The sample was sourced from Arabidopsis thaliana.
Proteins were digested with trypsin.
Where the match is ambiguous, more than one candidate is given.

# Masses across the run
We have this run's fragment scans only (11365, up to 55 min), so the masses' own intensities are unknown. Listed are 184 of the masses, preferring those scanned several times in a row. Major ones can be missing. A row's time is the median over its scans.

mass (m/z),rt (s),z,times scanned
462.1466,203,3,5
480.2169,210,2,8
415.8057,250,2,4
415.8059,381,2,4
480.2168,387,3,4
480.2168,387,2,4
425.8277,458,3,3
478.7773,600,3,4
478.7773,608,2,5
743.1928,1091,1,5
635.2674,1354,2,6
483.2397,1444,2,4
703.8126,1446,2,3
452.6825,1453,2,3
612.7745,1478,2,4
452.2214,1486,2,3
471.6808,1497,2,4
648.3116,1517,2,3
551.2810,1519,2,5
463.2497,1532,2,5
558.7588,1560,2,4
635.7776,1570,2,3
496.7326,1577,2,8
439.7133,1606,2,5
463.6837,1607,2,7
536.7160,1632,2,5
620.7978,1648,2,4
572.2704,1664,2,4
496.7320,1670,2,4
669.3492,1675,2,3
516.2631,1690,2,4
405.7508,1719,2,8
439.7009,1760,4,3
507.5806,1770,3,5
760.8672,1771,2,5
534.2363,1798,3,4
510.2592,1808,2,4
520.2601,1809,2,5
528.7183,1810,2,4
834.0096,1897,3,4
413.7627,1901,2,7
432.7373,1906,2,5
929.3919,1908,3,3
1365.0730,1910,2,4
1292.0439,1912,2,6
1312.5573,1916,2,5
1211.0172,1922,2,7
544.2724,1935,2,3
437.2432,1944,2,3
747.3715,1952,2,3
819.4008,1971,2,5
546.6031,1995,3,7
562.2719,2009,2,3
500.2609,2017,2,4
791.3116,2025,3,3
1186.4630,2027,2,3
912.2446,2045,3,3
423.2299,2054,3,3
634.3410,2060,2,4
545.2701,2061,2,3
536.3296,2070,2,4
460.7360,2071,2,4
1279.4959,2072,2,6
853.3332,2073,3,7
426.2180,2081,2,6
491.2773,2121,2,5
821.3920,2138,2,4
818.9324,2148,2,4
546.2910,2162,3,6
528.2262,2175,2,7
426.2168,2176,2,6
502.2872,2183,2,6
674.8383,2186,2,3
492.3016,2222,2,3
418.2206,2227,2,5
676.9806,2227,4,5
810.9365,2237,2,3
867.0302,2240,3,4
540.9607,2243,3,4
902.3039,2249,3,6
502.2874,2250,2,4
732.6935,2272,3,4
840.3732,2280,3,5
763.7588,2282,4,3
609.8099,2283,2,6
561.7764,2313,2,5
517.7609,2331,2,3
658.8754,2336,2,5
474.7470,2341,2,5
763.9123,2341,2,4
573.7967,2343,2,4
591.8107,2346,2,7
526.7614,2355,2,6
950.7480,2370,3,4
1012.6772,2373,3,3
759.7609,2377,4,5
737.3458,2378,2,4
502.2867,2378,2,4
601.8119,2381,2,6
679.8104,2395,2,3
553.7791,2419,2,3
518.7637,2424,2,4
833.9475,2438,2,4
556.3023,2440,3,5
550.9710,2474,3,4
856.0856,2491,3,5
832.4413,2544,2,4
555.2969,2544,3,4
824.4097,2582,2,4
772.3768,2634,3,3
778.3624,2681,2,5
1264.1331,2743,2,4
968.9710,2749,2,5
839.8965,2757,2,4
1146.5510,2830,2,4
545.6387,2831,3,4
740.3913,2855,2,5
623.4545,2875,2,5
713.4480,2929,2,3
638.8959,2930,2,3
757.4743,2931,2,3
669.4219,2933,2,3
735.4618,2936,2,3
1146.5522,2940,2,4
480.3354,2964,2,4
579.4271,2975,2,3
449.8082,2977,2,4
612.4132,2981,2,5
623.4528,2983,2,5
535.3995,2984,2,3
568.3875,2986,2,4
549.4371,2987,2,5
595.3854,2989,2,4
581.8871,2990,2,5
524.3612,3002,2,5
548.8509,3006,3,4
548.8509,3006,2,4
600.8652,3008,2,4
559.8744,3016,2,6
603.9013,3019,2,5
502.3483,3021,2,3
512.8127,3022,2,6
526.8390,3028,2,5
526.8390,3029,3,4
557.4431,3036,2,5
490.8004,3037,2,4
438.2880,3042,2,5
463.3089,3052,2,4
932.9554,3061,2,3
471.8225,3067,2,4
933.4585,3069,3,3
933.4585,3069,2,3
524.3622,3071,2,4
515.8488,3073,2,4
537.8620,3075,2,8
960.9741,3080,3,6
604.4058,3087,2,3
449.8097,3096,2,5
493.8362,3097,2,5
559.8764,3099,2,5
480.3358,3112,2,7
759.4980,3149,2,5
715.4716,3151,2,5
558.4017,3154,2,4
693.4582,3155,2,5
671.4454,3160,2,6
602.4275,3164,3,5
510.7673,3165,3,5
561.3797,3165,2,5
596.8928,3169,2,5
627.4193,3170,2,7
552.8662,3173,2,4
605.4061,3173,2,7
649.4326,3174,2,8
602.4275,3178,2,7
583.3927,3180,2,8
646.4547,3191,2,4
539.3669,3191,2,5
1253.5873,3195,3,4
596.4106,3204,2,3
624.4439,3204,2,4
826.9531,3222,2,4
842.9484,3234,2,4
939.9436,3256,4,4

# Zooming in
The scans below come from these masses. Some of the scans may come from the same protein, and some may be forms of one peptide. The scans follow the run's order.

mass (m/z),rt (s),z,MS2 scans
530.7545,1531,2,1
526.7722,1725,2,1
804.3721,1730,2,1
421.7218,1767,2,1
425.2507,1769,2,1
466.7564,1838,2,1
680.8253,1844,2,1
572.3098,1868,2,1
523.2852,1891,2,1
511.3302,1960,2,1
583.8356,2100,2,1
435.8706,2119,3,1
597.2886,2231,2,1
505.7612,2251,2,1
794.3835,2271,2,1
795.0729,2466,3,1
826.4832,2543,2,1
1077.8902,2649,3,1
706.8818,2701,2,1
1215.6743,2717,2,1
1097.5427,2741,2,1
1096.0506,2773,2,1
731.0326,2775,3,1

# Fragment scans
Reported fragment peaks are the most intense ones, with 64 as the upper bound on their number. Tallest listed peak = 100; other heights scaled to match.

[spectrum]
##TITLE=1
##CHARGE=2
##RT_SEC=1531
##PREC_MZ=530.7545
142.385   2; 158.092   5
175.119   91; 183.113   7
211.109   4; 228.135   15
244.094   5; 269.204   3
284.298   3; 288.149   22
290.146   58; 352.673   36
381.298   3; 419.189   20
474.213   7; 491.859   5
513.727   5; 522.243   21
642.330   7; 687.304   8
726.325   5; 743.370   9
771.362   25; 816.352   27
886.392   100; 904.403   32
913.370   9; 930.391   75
Proposed sequence: INEEREDR
Estimated probability: 99%
From: Small nuclear ribonucleoprotein-associated protein (At4g20440, A0A384KCA8)
Fragment ions: 886.392 -> b7+, 175.119 -> y1+, 930.391 -> y7-NH3+, 290.146 -> y2+, 352.673 -> y5++, 816.352 -> y6-NH3+, 771.362 -> b6+, 288.149 -> y4++, 522.243 -> prec-NH3++, 419.189 -> y3+, 228.135 -> b2+, 743.370 -> a6+, 687.304 -> y5-NH3+, 474.213 -> y7++, 244.094 -> internal NE, 158.092 -> y1-NH3+, 211.109 -> b2-NH3+

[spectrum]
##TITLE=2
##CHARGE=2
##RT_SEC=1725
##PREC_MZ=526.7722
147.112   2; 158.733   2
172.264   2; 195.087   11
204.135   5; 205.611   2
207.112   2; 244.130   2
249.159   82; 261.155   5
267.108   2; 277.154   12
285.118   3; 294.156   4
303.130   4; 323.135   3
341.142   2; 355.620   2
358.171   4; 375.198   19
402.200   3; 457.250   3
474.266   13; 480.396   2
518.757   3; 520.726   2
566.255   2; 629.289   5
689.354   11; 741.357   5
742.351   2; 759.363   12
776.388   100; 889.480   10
Proposed sequence: YISSQVNNK
Estimated probability: 99%
From: a variant or close relative of DExH-box ATP-dependent RNA helicase DExH12 (BRR2A, Q9SYP1)
Fragment ions: 776.388 -> y7+, 249.159 -> a2+, 375.198 -> y3+, 474.266 -> y4+, 277.154 -> b2+, 759.363 -> y7-NH3+, 689.354 -> y6+, 889.480 -> y8+, 261.155 -> y2+, 358.171 -> y3-NH3+, 303.130 -> internal SSQ, 402.200 -> internal SSQV, 285.118 -> internal SSQ-H2O, 147.112 -> y1+, 244.130 -> y2-NH3+

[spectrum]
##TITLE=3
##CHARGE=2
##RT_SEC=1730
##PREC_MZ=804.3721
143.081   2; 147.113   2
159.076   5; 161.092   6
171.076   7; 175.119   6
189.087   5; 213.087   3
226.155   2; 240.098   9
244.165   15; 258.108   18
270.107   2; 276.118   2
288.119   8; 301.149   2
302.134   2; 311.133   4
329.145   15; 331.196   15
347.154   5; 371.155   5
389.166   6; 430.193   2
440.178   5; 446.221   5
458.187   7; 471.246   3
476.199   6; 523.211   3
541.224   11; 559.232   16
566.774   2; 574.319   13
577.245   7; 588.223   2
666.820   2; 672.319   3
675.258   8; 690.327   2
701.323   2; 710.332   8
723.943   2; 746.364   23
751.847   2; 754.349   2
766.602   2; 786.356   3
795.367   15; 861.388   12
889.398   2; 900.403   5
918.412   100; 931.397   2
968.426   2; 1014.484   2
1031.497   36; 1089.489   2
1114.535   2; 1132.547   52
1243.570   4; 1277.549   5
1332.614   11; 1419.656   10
Proposed sequence: STSAETIGDGDKDSPK
Estimated probability: 99%
From: La-related protein 1A (LARP1A, Q940X9)
Fragment ions: 918.412 -> y9+, 1132.547 -> y11+, 1031.497 -> y10+, 746.364 -> y7+, 258.108 -> b3-H2O+, 559.232 -> b6-H2O+, 244.165 -> y2+, 329.145 -> b4-H2O+, 331.196 -> y3+, 795.367 -> prec-H2O++, 574.319 -> y5+, 861.388 -> y8+, 1332.614 -> y13+, 1419.656 -> y14+, 288.119 -> internal SAE, 710.332 -> y14++, 458.187 -> b5-H2O+, 171.076 -> b2-H2O+, 577.245 -> b6+, 389.166 -> internal TSAE, 476.199 -> b5+, 161.092 -> a2+, 189.087 -> b2+, 159.076 -> internal SA, 347.154 -> b4+, 446.221 -> y4+, 900.403 -> y9-H2O+, 1277.549 -> b13+, 1243.570 -> y12-H2O+, 672.319 -> b7-H2O+, 302.134 -> internal AET, 690.327 -> b7+, 666.820 -> y13++, 1114.535 -> y11-H2O+, 276.118 -> b3+, 566.774 -> y11++, 226.155 -> y2-H2O+, 147.113 -> y1+, 270.107 -> internal SAE-H2O, 301.149 -> internal GDK, 751.847 -> y15-H2O++, 701.323 -> y14-H2O++

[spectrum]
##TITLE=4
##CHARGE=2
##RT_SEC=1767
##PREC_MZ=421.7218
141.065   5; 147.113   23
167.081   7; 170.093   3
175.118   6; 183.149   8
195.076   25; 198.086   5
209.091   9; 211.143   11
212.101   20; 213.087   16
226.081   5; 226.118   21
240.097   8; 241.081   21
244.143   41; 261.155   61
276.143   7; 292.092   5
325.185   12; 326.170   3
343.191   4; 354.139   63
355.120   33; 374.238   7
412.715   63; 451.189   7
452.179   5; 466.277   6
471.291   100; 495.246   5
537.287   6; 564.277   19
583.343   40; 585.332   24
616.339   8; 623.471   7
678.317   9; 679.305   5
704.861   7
Proposed sequence: QENPLNK
Estimated probability: 98%
From: Protein OXIDATIVE STRESS 3 LIKE 4 (O3L4, Q8L9W8)
Fragment ions: 471.291 -> y4+, 412.715 -> prec-H2O++, 354.139 -> b3-H2O+, 261.155 -> y2+, 355.120 -> b3-NH3+, 585.332 -> y5+, 147.113 -> y1+, 241.081 -> b2-NH3+, 212.101 -> internal NP, 564.277 -> b5-H2O+, 325.185 -> internal NPL, 211.143 -> internal PL, 678.317 -> b6-H2O+, 183.149 -> internal PL-CO, 240.097 -> b2-H2O+, 451.189 -> b4-H2O+, 374.238 -> y3+, 452.179 -> b4-NH3+, 679.305 -> b6-NH3+

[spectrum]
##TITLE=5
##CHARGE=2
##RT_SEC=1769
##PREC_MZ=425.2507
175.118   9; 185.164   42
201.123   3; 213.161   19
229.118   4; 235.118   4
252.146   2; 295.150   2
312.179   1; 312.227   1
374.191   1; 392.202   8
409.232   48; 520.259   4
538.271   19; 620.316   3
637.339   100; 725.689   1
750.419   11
Proposed sequence: VIVEPHR
Estimated probability: 99%
From: rRNA 2'-O-methyltransferase fibrillarin 1 (FIB1, Q9FEF8) (or a close relative)
Fragment ions: 637.339 -> y5+, 409.232 -> y3+, 185.164 -> a2+, 213.161 -> b2+, 538.271 -> y4+, 750.419 -> y6+, 175.118 -> y1+, 392.202 -> y3-NH3+, 229.118 -> internal VE, 520.259 -> y4-H2O+, 235.118 -> internal PH, 620.316 -> y5-NH3+, 201.123 -> internal VE-CO, 295.150 -> y2-NH3+, 312.227 -> b3+, 312.179 -> y2+

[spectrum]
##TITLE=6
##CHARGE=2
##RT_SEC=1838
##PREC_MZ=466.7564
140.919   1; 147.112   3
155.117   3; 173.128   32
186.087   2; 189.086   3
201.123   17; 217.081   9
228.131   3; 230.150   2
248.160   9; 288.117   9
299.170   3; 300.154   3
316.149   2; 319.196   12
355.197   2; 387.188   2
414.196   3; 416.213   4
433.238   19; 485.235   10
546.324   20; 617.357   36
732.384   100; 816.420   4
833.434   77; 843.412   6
Proposed sequence: VTDALNATK
Estimated probability: 99%
From: Chaperonin CPN60, mitochondrial (CPN60, P29197) (or a close relative)
Fragment ions: 732.384 -> y7+, 833.434 -> y8+, 617.357 -> y6+, 173.128 -> a2+, 546.324 -> y5+, 433.238 -> y4+, 201.123 -> b2+, 319.196 -> y3+, 288.117 -> internal TDA, 248.160 -> y2+, 217.081 -> internal TD, 416.213 -> y4-NH3+, 414.196 -> internal DALN, 299.170 -> internal ALN, 147.112 -> y1+, 189.086 -> internal TD-CO, 300.154 -> internal DAL, 230.150 -> y2-H2O+, 387.188 -> b4+, 316.149 -> b3+, 186.087 -> internal NA

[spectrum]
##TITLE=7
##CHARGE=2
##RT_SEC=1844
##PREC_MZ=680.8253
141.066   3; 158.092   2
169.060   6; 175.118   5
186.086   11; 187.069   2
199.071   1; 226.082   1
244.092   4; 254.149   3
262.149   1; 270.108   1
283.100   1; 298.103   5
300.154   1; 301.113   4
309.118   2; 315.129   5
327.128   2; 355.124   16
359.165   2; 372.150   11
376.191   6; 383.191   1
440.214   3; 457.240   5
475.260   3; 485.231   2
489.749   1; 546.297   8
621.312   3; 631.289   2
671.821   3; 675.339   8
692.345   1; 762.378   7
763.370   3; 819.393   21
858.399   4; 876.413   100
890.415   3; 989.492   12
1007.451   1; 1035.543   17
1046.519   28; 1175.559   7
Proposed sequence: ANEGIGGSEAVNSR
Estimated probability: 99%
From: TRF2/HOY1 PH-like domain-containing protein (AXX17_At4g35270, A0A178V6Z0)
Fragment ions: 876.413 -> y9+, 1046.519 -> y11+, 819.393 -> y8+, 355.124 -> b4-NH3+, 989.492 -> y10+, 372.150 -> b4+, 186.086 -> b2+, 546.297 -> y5+, 675.339 -> y6+, 762.378 -> y7+, 1175.559 -> y12+, 169.060 -> b2-NH3+, 376.191 -> y3+, 457.240 -> a5+, 175.118 -> y1+, 315.129 -> b3+, 298.103 -> b3-NH3+, 858.399 -> y9-H2O+, 301.113 -> internal NEG, 244.092 -> internal NE, 475.260 -> y4+, 671.821 -> prec-H2O++, 359.165 -> y3-NH3+, 187.069 -> internal EG, 158.092 -> a2+, 485.231 -> b5+, 226.082 -> internal NE-H2O, 262.149 -> y2+, 300.154 -> internal EGI, 283.100 -> internal NEG-H2O

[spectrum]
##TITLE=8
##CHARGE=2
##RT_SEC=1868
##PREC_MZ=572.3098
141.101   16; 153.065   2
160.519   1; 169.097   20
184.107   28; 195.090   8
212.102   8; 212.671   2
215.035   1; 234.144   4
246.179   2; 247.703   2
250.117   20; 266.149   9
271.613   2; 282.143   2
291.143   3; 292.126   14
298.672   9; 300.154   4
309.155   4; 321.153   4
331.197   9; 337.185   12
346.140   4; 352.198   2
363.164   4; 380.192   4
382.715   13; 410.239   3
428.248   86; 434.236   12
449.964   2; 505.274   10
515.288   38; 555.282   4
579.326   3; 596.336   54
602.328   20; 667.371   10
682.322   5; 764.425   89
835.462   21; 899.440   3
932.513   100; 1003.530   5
Proposed sequence: NPPAPAPAPPSK
Estimated probability: 99%
From: La-related protein 1A (LARP1A, Q940X9)
Fragment ions: 932.513 -> y10+, 764.425 -> y8+, 428.248 -> y4+, 596.336 -> y6+, 515.288 -> y11++, 184.107 -> a2+, 835.462 -> y9+, 169.097 -> internal PA, 141.101 -> internal PA-CO, 292.126 -> b3-NH3+, 382.715 -> y8++, 337.185 -> internal PAPA, 434.236 -> internal PPAPA, 667.371 -> y7+, 505.274 -> internal PAPAPA, 298.672 -> y6++, 266.149 -> internal PPA, 331.197 -> y3+, 212.102 -> b2+, 363.164 -> b4-NH3+, 234.144 -> y2+, 380.192 -> b4+, 309.155 -> b3+, 410.239 -> y4-H2O+, 291.143 -> b3-H2O+, 282.143 -> internal PPS, 352.198 -> a4+

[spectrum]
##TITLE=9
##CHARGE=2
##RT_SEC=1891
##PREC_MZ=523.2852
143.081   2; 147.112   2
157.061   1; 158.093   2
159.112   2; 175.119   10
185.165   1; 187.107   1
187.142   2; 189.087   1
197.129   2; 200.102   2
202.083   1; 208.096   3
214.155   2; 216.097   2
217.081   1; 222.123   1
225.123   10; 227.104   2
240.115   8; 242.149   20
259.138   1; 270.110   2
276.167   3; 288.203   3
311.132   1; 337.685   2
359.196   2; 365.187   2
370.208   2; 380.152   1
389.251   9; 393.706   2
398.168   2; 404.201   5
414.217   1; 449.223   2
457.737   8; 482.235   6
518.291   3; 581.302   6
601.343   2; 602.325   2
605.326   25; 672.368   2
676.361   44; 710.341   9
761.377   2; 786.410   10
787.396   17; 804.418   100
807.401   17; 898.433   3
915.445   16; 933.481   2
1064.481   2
Proposed sequence: LQQASELTR
Estimated probability: 99%
From: Vacuolar-sorting protein BRO1 (BRO1, F4HXZ1)
Fragment ions: 804.418 -> y7+, 676.361 -> y6+, 605.326 -> y5+, 242.149 -> b2+, 787.396 -> y7-NH3+, 915.445 -> y8-NH3+, 225.123 -> b2-NH3+, 786.410 -> y7-H2O+, 175.119 -> y1+, 389.251 -> y3+, 457.737 -> y8-H2O++, 518.291 -> y4+, 276.167 -> y2+, 158.093 -> y1-NH3+, 370.208 -> b3+, 393.706 -> y7-H2O++, 214.155 -> a2+, 200.102 -> internal QA, 259.138 -> y2-NH3+, 217.081 -> internal SE, 189.087 -> internal SE-CO

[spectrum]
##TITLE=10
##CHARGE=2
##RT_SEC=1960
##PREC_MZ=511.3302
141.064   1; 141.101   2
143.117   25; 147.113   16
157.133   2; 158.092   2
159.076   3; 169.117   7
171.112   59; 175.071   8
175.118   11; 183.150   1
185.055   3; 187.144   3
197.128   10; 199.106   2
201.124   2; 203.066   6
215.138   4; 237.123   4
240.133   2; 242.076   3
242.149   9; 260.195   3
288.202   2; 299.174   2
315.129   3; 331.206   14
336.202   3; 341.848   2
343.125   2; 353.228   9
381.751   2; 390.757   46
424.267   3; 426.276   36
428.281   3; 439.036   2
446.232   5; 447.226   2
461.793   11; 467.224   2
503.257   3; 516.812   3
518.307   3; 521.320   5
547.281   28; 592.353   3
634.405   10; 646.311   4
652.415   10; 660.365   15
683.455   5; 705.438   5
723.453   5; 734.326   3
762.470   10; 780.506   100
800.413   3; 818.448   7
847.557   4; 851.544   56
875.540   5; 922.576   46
Proposed sequence: VAAPVRPALK
Estimated probability: 99%
From: Stearoyl-[acyl-carrier-protein] 9-desaturase 6, chloroplastic (S-ACP-DES6, Q84VY3)
Fragment ions: 780.506 -> y7+, 171.112 -> b2+, 851.544 -> y8+, 390.757 -> y7++, 922.576 -> y9+, 426.276 -> y8++, 143.117 -> a2+, 147.113 -> y1+, 461.793 -> y9++, 197.128 -> internal PV, 634.405 -> internal PVRPAL, 353.228 -> internal PVR, 242.149 -> b3+, 521.320 -> internal PVRPA, 683.455 -> y6+, 875.540 -> b9+, 428.281 -> y4+, 424.267 -> internal APVR, 260.195 -> y2+, 240.133 -> internal AAP

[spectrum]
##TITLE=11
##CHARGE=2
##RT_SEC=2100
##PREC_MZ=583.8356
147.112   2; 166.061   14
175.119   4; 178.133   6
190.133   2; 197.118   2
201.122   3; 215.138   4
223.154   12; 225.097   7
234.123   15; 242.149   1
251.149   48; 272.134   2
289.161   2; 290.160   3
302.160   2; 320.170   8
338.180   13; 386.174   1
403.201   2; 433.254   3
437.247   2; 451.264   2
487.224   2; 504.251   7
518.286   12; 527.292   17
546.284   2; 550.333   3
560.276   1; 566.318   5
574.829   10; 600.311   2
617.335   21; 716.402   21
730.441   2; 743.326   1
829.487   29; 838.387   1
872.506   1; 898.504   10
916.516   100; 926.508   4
Proposed sequence: LHSLVLTNNR
Estimated probability: 99%
From: U2 small nuclear ribonucleoprotein A' (U2A', P43333)
Fragment ions: 916.516 -> y8+, 251.149 -> b2+, 829.487 -> y7+, 617.335 -> y5+, 716.402 -> y6+, 527.292 -> y9++, 338.180 -> b3+, 518.286 -> y9-H2O++, 223.154 -> a2+, 898.504 -> y8-H2O+, 574.829 -> prec-H2O++, 320.170 -> b3-H2O+, 225.097 -> internal HS, 504.251 -> y4+, 215.138 -> internal LT, 175.119 -> y1+, 550.333 -> b5+, 433.254 -> b4-H2O+, 201.122 -> internal SL, 487.224 -> y4-NH3+, 451.264 -> b4+, 600.311 -> y5-NH3+, 289.161 -> y2+, 403.201 -> y3+, 437.247 -> internal HSLV, 272.134 -> y2-NH3+, 386.174 -> y3-NH3+

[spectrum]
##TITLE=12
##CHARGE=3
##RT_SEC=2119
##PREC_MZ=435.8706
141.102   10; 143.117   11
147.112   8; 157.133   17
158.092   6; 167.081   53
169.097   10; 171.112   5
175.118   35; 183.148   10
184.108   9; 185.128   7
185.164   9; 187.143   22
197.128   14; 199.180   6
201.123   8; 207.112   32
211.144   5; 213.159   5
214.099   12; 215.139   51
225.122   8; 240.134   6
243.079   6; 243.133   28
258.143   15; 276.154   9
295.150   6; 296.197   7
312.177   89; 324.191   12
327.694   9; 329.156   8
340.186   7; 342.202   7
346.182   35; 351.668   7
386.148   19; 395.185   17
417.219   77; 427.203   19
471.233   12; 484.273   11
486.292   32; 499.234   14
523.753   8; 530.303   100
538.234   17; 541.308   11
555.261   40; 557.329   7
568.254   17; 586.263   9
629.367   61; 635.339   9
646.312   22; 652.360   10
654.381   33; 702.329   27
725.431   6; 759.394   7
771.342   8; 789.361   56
Proposed sequence: QMSGLSFQDHR
Estimated probability: 99%
From: Vacuolar-sorting protein BRO1 (BRO1, F4HXZ1)
Fragment ions: 312.177 -> y2+, 789.361 -> y6+, 555.261 -> y4+, 175.118 -> y1+, 702.329 -> y5+, 427.203 -> y3+, 386.148 -> b4-H2O+, 395.185 -> y6++, 538.234 -> y4-NH3+, 258.143 -> internal SGL, 499.234 -> b5-H2O+, 471.233 -> y8-H2O++, 586.263 -> b6-H2O+, 523.753 -> y9++, 351.668 -> y5++, 240.134 -> internal SGL-H2O, 158.092 -> y1-NH3+, 295.150 -> y2-NH3+, 243.079 -> b2-NH3+

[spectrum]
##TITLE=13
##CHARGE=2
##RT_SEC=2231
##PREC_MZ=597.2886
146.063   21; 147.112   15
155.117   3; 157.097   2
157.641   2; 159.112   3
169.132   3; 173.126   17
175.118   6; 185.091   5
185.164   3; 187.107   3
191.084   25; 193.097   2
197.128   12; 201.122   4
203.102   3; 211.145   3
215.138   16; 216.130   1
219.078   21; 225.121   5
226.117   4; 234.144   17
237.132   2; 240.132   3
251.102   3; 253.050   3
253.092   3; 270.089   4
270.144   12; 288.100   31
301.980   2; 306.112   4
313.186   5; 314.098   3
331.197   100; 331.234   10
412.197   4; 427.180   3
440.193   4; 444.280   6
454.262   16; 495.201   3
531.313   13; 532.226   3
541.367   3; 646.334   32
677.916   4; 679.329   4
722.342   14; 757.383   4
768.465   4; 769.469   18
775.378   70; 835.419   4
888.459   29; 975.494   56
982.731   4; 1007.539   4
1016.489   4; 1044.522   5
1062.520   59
Proposed sequence: MSSLEDSLPSK
Estimated probability: 99%
From: Protein OXIDATIVE STRESS 3 LIKE 4 (O3L4, Q8L9W8)
Fragment ions: 331.197 -> y3+, 775.378 -> y7+, 1062.520 -> y10+, 975.494 -> y9+, 646.334 -> y6+, 288.100 -> b3-H2O+, 888.459 -> y8+, 191.084 -> a2+, 219.078 -> b2+, 173.126 -> internal SL-CO, 234.144 -> y2+, 147.112 -> y1+, 531.313 -> y5+, 444.280 -> y4+, 313.186 -> y3-H2O+, 1044.522 -> y10-H2O+, 185.091 -> internal PS, 201.122 -> internal SL, 306.112 -> b3+, 211.145 -> internal LP, 157.097 -> internal PS-CO, 216.130 -> y2-H2O+

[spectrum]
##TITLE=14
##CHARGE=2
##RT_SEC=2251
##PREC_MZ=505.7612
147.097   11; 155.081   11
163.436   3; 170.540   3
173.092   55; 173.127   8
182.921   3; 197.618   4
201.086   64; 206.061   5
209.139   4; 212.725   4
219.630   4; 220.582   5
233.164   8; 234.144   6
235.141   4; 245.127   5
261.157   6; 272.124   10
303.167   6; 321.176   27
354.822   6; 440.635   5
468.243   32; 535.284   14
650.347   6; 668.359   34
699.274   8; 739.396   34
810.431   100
Proposed sequence: AEAASLFSSK
Estimated probability: 99%
From: U2 small nuclear ribonucleoprotein A' (U2A', P43333)
Fragment ions: 810.431 -> y8+, 201.086 -> b2+, 173.092 -> a2+, 739.396 -> y7+, 668.359 -> y6+, 468.243 -> y4+, 321.176 -> y3+, 272.124 -> b3+, 233.164 -> internal LF-CO, 650.347 -> y6-H2O+, 261.157 -> internal LF, 234.144 -> y2+, 303.167 -> y3-H2O+

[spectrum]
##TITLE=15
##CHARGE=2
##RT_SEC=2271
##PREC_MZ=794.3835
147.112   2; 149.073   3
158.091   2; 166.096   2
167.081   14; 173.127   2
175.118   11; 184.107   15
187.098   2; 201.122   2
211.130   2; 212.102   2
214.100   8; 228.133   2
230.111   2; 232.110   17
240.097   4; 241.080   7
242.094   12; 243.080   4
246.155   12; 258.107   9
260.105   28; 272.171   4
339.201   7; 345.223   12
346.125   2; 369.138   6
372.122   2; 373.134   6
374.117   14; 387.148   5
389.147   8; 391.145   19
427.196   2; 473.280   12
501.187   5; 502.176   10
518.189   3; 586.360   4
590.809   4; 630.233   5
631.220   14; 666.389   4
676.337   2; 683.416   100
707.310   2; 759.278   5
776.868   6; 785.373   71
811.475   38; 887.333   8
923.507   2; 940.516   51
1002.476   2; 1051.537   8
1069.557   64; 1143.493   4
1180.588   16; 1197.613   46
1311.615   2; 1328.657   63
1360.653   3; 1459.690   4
Proposed sequence: QMMQEEQPLQVAR
Estimated probability: 99%
From: 26S proteasome regulatory subunit 7 homolog A (RPT1A, Q9SSB5)
Fragment ions: 683.416 -> y6+, 785.373 -> prec-H2O++, 1069.557 -> y9+, 1328.657 -> y11+, 940.516 -> y8+, 1197.613 -> y10+, 811.475 -> y7+, 260.105 -> b2+, 391.145 -> b3+, 232.110 -> a2+, 1180.588 -> y10-NH3+, 374.117 -> b3-NH3+, 631.220 -> b5-NH3+, 345.223 -> y3+, 473.280 -> y4+, 246.155 -> y2+, 242.094 -> b2-H2O+, 175.118 -> y1+, 502.176 -> b4-NH3+, 258.107 -> internal QE, 887.333 -> b7-H2O+, 389.147 -> internal MQE, 339.201 -> internal QPL, 373.134 -> b3-H2O+, 369.138 -> internal QEE-H2O, 759.278 -> b6-H2O+, 387.148 -> internal QEE, 501.187 -> b4-H2O+, 630.233 -> b5-H2O+, 666.389 -> y6-NH3+, 243.080 -> b2-NH3+, 586.360 -> y5+, 240.097 -> internal QE-H2O, 1459.690 -> y12+, 518.189 -> internal MQEE, 228.133 -> internal QV, 158.091 -> y1-NH3+, 230.111 -> internal QE-CO

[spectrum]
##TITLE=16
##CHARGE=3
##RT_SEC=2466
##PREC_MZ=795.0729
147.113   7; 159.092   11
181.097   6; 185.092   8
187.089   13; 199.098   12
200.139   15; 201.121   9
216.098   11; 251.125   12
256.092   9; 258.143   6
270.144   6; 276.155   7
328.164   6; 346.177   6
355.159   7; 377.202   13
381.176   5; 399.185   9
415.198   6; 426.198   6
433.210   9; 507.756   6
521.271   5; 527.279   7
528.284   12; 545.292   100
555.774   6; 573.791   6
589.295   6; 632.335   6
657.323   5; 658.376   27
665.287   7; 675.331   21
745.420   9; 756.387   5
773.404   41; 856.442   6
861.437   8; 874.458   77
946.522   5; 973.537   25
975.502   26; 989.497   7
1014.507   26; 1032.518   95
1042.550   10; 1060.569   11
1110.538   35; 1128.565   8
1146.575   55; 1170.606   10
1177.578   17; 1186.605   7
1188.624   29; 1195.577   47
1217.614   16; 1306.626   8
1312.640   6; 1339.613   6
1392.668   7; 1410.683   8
Proposed sequence: AKPTFSIEVSQYGTTDLPATEK
Estimated probability: 99%
From: Protein OXIDATIVE STRESS 3 LIKE 4 (O3L4, Q8L9W8)
Fragment ions: 545.292 -> y5+, 1032.518 -> y10+, 874.458 -> b8+, 1195.577 -> y11+, 773.404 -> y7+, 1110.538 -> b21-NH3++, 1188.624 -> b11+, 658.376 -> y6+, 975.502 -> y9+, 1014.507 -> y10-H2O+, 973.537 -> b9+, 675.331 -> internal PTFSIE, 1177.578 -> y11-H2O+, 200.139 -> b2+, 377.202 -> y3+, 528.284 -> b5-NH3+, 1060.569 -> b10+, 216.098 -> internal SQ, 1170.606 -> b11-H2O+, 1042.550 -> b10-H2O+, 745.420 -> b7+, 399.185 -> internal PATE, 433.210 -> internal PTFS, 201.121 -> internal SI, 1306.626 -> y12-NH3+, 1410.683 -> y13+, 527.279 -> y5-H2O+, 1392.668 -> y13-H2O+, 276.155 -> y2+, 147.113 -> y1+, 507.756 -> y10-H2O++, 328.164 -> internal PTF-H2O, 589.295 -> y11-H2O++, 856.442 -> b8-H2O+, 632.335 -> b6+, 270.144 -> internal PAT, 258.143 -> y2-H2O+, 346.177 -> internal PTF, 756.387 -> y7-NH3+

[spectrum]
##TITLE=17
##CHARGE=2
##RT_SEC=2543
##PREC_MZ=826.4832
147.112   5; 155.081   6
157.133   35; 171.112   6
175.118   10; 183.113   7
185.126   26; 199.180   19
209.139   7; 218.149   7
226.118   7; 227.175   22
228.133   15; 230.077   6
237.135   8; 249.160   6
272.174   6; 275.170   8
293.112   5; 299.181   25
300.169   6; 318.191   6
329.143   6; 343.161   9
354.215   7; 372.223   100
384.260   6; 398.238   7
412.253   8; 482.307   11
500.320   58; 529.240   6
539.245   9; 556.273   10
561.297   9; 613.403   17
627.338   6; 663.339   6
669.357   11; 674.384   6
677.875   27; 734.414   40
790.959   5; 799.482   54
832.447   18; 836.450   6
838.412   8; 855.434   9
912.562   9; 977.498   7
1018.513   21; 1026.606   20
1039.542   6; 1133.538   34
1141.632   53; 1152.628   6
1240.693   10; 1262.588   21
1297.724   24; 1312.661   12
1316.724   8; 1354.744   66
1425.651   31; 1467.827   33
Proposed sequence: AILGGVDNIWIKPGAK
Estimated probability: 99%
From: rRNA 2'-O-methyltransferase fibrillarin 1 (FIB1, Q9FEF8) (or a close relative)
Fragment ions: 372.223 -> y4+, 1354.744 -> y13+, 500.320 -> y5+, 799.482 -> y7+, 1141.632 -> y10+, 734.414 -> y14++, 157.133 -> a2+, 1467.827 -> y14+, 677.875 -> y13++, 185.126 -> b2+, 1297.724 -> y12+, 227.175 -> internal IL, 1026.606 -> y9+, 199.180 -> internal IL-CO, 613.403 -> y6+, 228.133 -> internal NI, 669.357 -> y13-NH3++, 1240.693 -> y11+, 912.562 -> y8+, 343.161 -> internal DNI, 412.253 -> b5+, 275.170 -> y3+, 226.118 -> internal PGA, 218.149 -> y2+, 300.169 -> internal IW, 155.081 -> internal PG, 171.112 -> internal LG, 529.240 -> internal DNIW, 272.174 -> internal IW-CO, 1152.628 -> b11+, 836.450 -> b9-NH3+, 384.260 -> a5+, 230.077 -> internal DN, 329.143 -> internal VDN, 147.112 -> y1+, 790.959 -> y15++

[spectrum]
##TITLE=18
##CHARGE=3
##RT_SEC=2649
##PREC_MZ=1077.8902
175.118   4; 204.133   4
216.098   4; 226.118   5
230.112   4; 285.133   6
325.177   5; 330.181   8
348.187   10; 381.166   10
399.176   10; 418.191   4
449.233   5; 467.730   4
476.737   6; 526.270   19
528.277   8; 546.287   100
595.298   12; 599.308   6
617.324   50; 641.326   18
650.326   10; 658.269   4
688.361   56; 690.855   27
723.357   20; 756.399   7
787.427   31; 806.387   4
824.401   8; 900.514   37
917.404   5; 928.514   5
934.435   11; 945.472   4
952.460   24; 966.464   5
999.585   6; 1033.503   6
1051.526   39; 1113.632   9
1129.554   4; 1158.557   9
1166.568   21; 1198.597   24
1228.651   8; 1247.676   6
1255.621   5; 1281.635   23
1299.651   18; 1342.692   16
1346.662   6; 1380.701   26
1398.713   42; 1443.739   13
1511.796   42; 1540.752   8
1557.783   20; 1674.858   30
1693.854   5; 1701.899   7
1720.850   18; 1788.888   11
Proposed sequence: HFNPVQTQVFTVLYNTNDNVLVAAPTGSGK
Estimated probability: 99%
From: DExH-box ATP-dependent RNA helicase DExH12 (BRR2A, Q9SYP1)
Fragment ions: 546.287 -> y6+, 688.361 -> y8+, 617.324 -> y7+, 1398.713 -> b12+, 1511.796 -> b13+, 1051.526 -> b9+, 900.514 -> y10+, 787.427 -> y9+, 1674.858 -> b14+, 690.855 -> b12-H2O++, 1380.701 -> b12-H2O+, 952.460 -> b8+, 1198.597 -> b10+, 1281.635 -> b11-H2O+, 1166.568 -> b20++, 723.357 -> b6+, 1557.783 -> y16+, 526.270 -> b9++, 641.326 -> b11-H2O++, 1720.850 -> y17+, 1299.651 -> b11+, 1342.692 -> y14+, 1443.739 -> y15+, 595.298 -> b5+, 1788.888 -> b15+, 650.326 -> b11++, 348.187 -> y4+, 399.176 -> b3+, 381.166 -> b3-H2O+, 1113.632 -> y12+, 528.277 -> y6-H2O+, 824.401 -> b7+, 1540.752 -> y16-NH3+, 1228.651 -> y13+, 330.181 -> y4-H2O+, 756.399 -> b13++, 999.585 -> y11+, 285.133 -> b2+, 599.308 -> y7-H2O+, 476.737 -> b8++, 449.233 -> y5+, 467.730 -> b8-H2O++, 230.112 -> internal QT, 806.387 -> b7-H2O+, 945.472 -> b16++, 204.133 -> y2+, 216.098 -> internal NT

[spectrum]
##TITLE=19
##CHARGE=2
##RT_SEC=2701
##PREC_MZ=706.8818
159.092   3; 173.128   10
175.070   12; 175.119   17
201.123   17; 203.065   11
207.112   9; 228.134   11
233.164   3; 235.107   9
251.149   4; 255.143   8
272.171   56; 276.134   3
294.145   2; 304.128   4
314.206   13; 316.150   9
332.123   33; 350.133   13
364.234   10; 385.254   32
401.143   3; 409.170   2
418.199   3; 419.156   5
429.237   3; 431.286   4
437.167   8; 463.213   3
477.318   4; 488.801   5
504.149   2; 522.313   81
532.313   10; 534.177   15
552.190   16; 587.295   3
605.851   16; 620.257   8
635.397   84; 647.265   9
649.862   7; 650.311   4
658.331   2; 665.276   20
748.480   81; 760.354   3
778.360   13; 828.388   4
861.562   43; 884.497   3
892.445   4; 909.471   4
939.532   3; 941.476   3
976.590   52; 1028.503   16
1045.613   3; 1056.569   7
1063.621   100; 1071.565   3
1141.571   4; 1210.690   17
Proposed sequence: DSFSDLLLHLPR
Estimated probability: 99%
From: TRF2/HOY1 PH-like domain-containing protein (AXX17_At4g35270, A0A178V6Z0)
Fragment ions: 1063.621 -> y9+, 635.397 -> y5+, 522.313 -> y4+, 748.480 -> y6+, 272.171 -> y2+, 976.590 -> y8+, 861.562 -> y7+, 332.123 -> b3-H2O+, 385.254 -> y3+, 665.276 -> b6+, 1210.690 -> y10+, 175.119 -> y1+, 552.190 -> b5+, 605.851 -> y10++, 1028.503 -> b9+, 534.177 -> b5-H2O+, 350.133 -> b3+, 778.360 -> b7+, 175.070 -> a2+, 203.065 -> b2+, 532.313 -> y9++, 364.234 -> internal LLH, 207.112 -> internal SF-CO, 235.107 -> internal SF, 647.265 -> b6-H2O+, 316.150 -> internal SDL, 437.167 -> b4+, 255.143 -> y2-NH3+, 488.801 -> y8++, 419.156 -> b4-H2O+, 431.286 -> y7++, 477.318 -> internal LLLH, 251.149 -> internal LH, 760.354 -> b7-H2O+, 1045.613 -> y9-H2O+, 463.213 -> internal FSDL, 409.170 -> a4+

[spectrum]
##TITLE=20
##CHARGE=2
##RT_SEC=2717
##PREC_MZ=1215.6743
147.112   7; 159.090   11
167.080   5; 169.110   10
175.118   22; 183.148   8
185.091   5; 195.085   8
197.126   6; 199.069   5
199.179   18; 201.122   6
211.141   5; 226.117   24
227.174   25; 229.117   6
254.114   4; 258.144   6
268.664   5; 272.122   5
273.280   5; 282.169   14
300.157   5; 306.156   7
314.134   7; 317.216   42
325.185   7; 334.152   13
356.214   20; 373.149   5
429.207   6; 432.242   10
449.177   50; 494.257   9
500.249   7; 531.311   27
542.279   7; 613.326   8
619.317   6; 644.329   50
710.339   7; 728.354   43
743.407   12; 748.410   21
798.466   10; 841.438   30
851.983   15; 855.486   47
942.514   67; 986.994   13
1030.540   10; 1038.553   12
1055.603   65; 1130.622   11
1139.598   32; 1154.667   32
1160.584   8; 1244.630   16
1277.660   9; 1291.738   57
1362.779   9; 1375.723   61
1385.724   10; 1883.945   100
Proposed sequence: ILEWADIINAHVISGPGIVDGLK
Estimated probability: 99%
From: Uridine 5'-monophosphate synthase (PYRE-F, Q42586)
Fragment ions: 942.514 -> y10+, 1055.603 -> y11+, 1375.723 -> b12+, 1291.738 -> y13+, 855.486 -> y9+, 728.354 -> b6+, 317.216 -> y3+, 1139.598 -> b10+, 1154.667 -> y12+, 841.438 -> b7+, 531.311 -> y5+, 227.174 -> b2+, 356.214 -> b3+, 199.179 -> a2+, 851.983 -> y17++, 159.090 -> Imm-W, 432.242 -> y4+, 798.466 -> y8+, 613.326 -> b5+, 325.185 -> internal GPGI, 710.339 -> b6-H2O+, 147.112 -> y1+, 500.249 -> internal LEWA, 258.144 -> internal ISG, 429.207 -> internal LEW, 201.122 -> internal IS, 229.117 -> internal DI, 272.122 -> internal VDG, 373.149 -> internal WAD

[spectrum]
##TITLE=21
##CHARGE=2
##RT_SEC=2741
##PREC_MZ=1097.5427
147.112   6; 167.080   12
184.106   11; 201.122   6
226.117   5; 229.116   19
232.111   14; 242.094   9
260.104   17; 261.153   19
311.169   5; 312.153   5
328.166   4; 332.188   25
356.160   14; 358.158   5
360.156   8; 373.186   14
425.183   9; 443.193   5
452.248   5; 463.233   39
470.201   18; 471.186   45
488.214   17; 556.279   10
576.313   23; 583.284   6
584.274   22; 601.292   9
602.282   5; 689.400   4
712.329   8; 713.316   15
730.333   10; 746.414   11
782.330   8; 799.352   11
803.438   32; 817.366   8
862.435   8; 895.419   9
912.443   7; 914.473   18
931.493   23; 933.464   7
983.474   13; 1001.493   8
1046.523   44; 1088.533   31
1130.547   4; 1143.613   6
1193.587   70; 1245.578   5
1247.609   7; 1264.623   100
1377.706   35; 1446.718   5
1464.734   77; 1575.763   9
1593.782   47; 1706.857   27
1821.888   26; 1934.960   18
Proposed sequence: QMLDLESLAFDQGGLLMANK
Estimated probability: 99%
From: DExH-box ATP-dependent RNA helicase DExH12 (BRR2A, Q9SYP1)
Fragment ions: 1264.623 -> y12+, 1464.734 -> y14+, 1193.587 -> y11+, 1593.782 -> y15+, 471.186 -> b4-NH3+, 1046.523 -> y10+, 463.233 -> y4+, 1377.706 -> y13+, 803.438 -> y8+, 1088.533 -> prec-H2O++, 1706.857 -> y16+, 1821.888 -> y17+, 332.188 -> y3+, 576.313 -> y5+, 931.493 -> y9+, 584.274 -> b5-NH3+, 261.153 -> y2+, 229.116 -> internal LD, 1934.960 -> y18+, 914.473 -> y9-NH3+, 470.201 -> b4-H2O+, 260.104 -> b2+, 488.214 -> b4+, 713.316 -> b6-NH3+, 356.160 -> b3-NH3+, 373.186 -> b3+, 232.111 -> a2+, 983.474 -> b9-H2O+, 746.414 -> y7+, 799.352 -> b7-H2O+, 730.333 -> b6+, 601.292 -> b5+, 1575.763 -> y15-H2O+, 242.094 -> b2-H2O+, 712.329 -> b6-H2O+, 1001.493 -> b9+, 360.156 -> internal MLD, 817.366 -> b7+, 912.443 -> b8-H2O+, 1247.609 -> y12-NH3+, 147.112 -> y1+, 201.122 -> internal SL, 583.284 -> b5-H2O+, 1446.718 -> y14-H2O+, 1245.578 -> b11-H2O+, 358.158 -> internal DLE, 689.400 -> y6+, 1130.547 -> b10-H2O+

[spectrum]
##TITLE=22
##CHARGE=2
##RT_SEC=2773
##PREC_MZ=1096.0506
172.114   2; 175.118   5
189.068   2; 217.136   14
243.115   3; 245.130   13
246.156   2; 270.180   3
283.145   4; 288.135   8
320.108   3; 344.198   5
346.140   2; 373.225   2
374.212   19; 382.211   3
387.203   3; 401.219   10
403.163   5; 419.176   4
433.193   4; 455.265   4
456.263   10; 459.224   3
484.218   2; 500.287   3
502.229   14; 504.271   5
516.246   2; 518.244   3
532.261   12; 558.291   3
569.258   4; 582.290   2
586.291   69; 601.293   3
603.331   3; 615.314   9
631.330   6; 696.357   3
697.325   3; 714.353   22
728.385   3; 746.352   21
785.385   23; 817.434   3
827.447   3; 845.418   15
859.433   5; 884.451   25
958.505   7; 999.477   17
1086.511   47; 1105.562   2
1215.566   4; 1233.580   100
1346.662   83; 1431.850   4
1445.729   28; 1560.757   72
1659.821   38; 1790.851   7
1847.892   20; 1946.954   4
Proposed sequence: MLVGMVDVIFSDVAQPDQAR
Estimated probability: 99%
From: rRNA 2'-O-methyltransferase fibrillarin 1 (FIB1, Q9FEF8) (or a close relative)
Fragment ions: 1233.580 -> y11+, 1346.662 -> y12+, 1560.757 -> y14+, 586.291 -> y5+, 1086.511 -> y10+, 1659.821 -> y15+, 1445.729 -> y13+, 884.451 -> y8+, 785.385 -> y7+, 714.353 -> y6+, 746.352 -> b7+, 1847.892 -> y17+, 374.212 -> y3+, 999.477 -> y9+, 845.418 -> b8+, 217.136 -> a2+, 245.130 -> b2+, 532.261 -> b5+, 401.219 -> b4+, 288.135 -> internal VGM, 1790.851 -> y16+, 958.505 -> b9+, 631.330 -> b6+, 175.118 -> y1+, 403.163 -> internal GMVD, 344.198 -> b3+, 1946.954 -> y18+, 569.258 -> y5-NH3+, 1215.566 -> y11-H2O+, 603.331 -> a6+, 697.325 -> y6-NH3+, 387.203 -> internal VGMV, 270.180 -> internal LVG, 346.140 -> internal MVD, 189.068 -> internal GM, 373.225 -> a4+, 1105.562 -> b10+, 246.156 -> y2+

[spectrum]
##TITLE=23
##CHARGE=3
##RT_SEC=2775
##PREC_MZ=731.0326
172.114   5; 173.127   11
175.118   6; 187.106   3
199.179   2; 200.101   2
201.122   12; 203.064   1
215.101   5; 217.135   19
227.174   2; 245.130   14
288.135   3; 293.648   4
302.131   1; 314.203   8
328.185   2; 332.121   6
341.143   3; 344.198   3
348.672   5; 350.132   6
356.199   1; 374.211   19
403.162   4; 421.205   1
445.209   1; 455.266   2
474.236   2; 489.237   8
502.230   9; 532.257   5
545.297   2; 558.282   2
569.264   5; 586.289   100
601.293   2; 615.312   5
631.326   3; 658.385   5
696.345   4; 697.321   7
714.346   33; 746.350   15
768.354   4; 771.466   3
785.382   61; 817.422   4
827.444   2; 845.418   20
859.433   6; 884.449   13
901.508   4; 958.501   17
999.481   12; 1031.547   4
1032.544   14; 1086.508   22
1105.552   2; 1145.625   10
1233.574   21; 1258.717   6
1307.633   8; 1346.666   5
Same neutral mass as scan 22, in a different charge state and at about the same time. The peaks in common include scan 22's y5+, y6+, y7+, y8+, y9+, y10+, y11+ and y12+.
Proposed sequence: MLVGMVDVIFSDVAQPDQAR
Estimated probability: 99%
From: rRNA 2'-O-methyltransferase fibrillarin 1 (FIB1, Q9FEF8) (or a close relative)
Fragment ions: 586.289 -> y5+, 785.382 -> y7+, 714.346 -> y6+, 1086.508 -> y10+, 1233.574 -> y11+, 845.418 -> b8+, 217.135 -> a2+, 374.211 -> y3+, 958.501 -> b9+, 746.350 -> b7+, 245.130 -> b2+, 884.449 -> y8+, 999.481 -> y9+, 1307.633 -> b12+, 489.237 -> y4+, 697.321 -> y6-NH3+, 332.121 -> internal FSD-H2O, 175.118 -> y1+, 350.132 -> internal FSD, 532.257 -> b5+, 569.264 -> y5-NH3+, 1346.666 -> y12+, 348.672 -> y6-H2O++, 215.101 -> internal VD, 293.648 -> y5++, 403.162 -> internal GMVD, 768.354 -> y7-NH3+, 817.422 -> a8+, 341.143 -> internal QPD, 344.198 -> b3+, 187.106 -> internal VD-CO, 288.135 -> internal VGM, 631.326 -> b6+, 200.101 -> internal AQ, 328.185 -> internal DVI, 356.199 -> y3-H2O+, 445.209 -> internal MVDV, 203.064 -> internal SD, 302.131 -> internal SDV

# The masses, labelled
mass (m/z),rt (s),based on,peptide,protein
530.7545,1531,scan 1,INEEREDR,Small nuclear ribonucleoprotein-associated protein (A0A384KCA8)
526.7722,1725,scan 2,YISSQVNNK,a variant or close relative of BRR2A
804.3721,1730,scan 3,STSAETIGDGDKDSPK,LARP1A
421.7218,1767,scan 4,QENPLNK,O3L4
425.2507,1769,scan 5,VIVEPHR,FIB1 (or a close relative)
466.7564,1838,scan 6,VTDALNATK,CPN60 (or a close relative)
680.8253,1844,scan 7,ANEGIGGSEAVNSR,TRF2/HOY1 PH-like domain-containing protein (A0A178V6Z0)
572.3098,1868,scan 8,NPPAPAPAPPSK,LARP1A
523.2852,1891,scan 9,LQQASELTR,BRO1
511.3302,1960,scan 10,VAAPVRPALK,S-ACP-DES6
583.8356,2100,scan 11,LHSLVLTNNR,U2A'
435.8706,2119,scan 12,QMSGLSFQDHR,BRO1
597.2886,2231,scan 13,MSSLEDSLPSK,O3L4
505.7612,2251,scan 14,AEAASLFSSK,U2A'
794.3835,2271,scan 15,QMMQEEQPLQVAR,RPT1A
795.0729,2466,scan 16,AKPTFSIEVSQYGTTDLPATEK,O3L4
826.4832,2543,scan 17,AILGGVDNIWIKPGAK,FIB1 (or a close relative)
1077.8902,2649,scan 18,HFNPVQTQVFTVLYNTNDNVLVAAPTGSGK,BRR2A
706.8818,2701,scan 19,DSFSDLLLHLPR,TRF2/HOY1 PH-like domain-containing protein (A0A178V6Z0)
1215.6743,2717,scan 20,ILEWADIINAHVISGPGIVDGLK,PYRE-F
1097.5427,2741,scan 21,QMLDLESLAFDQGGLLMANK,BRR2A
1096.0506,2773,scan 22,MLVGMVDVIFSDVAQPDQAR,FIB1 (or a close relative)
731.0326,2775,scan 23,MLVGMVDVIFSDVAQPDQAR,FIB1 (or a close relative)

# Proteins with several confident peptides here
- Scans 2, 18 and 21: 3 peptides of DExH-box ATP-dependent RNA helicase DExH12 (BRR2A, Q9SYP1) or of its close relatives.
- Scans 3 and 8: 2 peptides of La-related protein 1A (LARP1A, Q940X9). These scans cover residues 62-73 and 365-380 of its 826 residues.
- Scans 4, 13 and 16: 3 peptides of Protein OXIDATIVE STRESS 3 LIKE 4 (O3L4, Q8L9W8). These scans cover residues 5-26, 98-108 and 137-143 of its 240 residues.
- Scans 5, 17, 22 and 23: 3 peptides of rRNA 2'-O-methyltransferase fibrillarin 1 (FIB1, Q9FEF8). These scans cover residues 69-75, 131-146 and 209-228 of its 308 residues. Each could also come from a close relative.
- Scans 7 and 19: 2 peptides of TRF2/HOY1 PH-like domain-containing protein (AXX17_At4g35270, A0A178V6Z0). These scans cover residues 352-365 and 562-573 of its 594 residues.
- Scans 9 and 12: 2 peptides of Vacuolar-sorting protein BRO1 (BRO1, F4HXZ1). These scans cover residues 396-404 and 721-731 of its 846 residues.
- Scans 11 and 14: 2 peptides of U2 small nuclear ribonucleoprotein A' (U2A', P43333). These scans cover residues 90-99 and 156-165 of its 249 residues.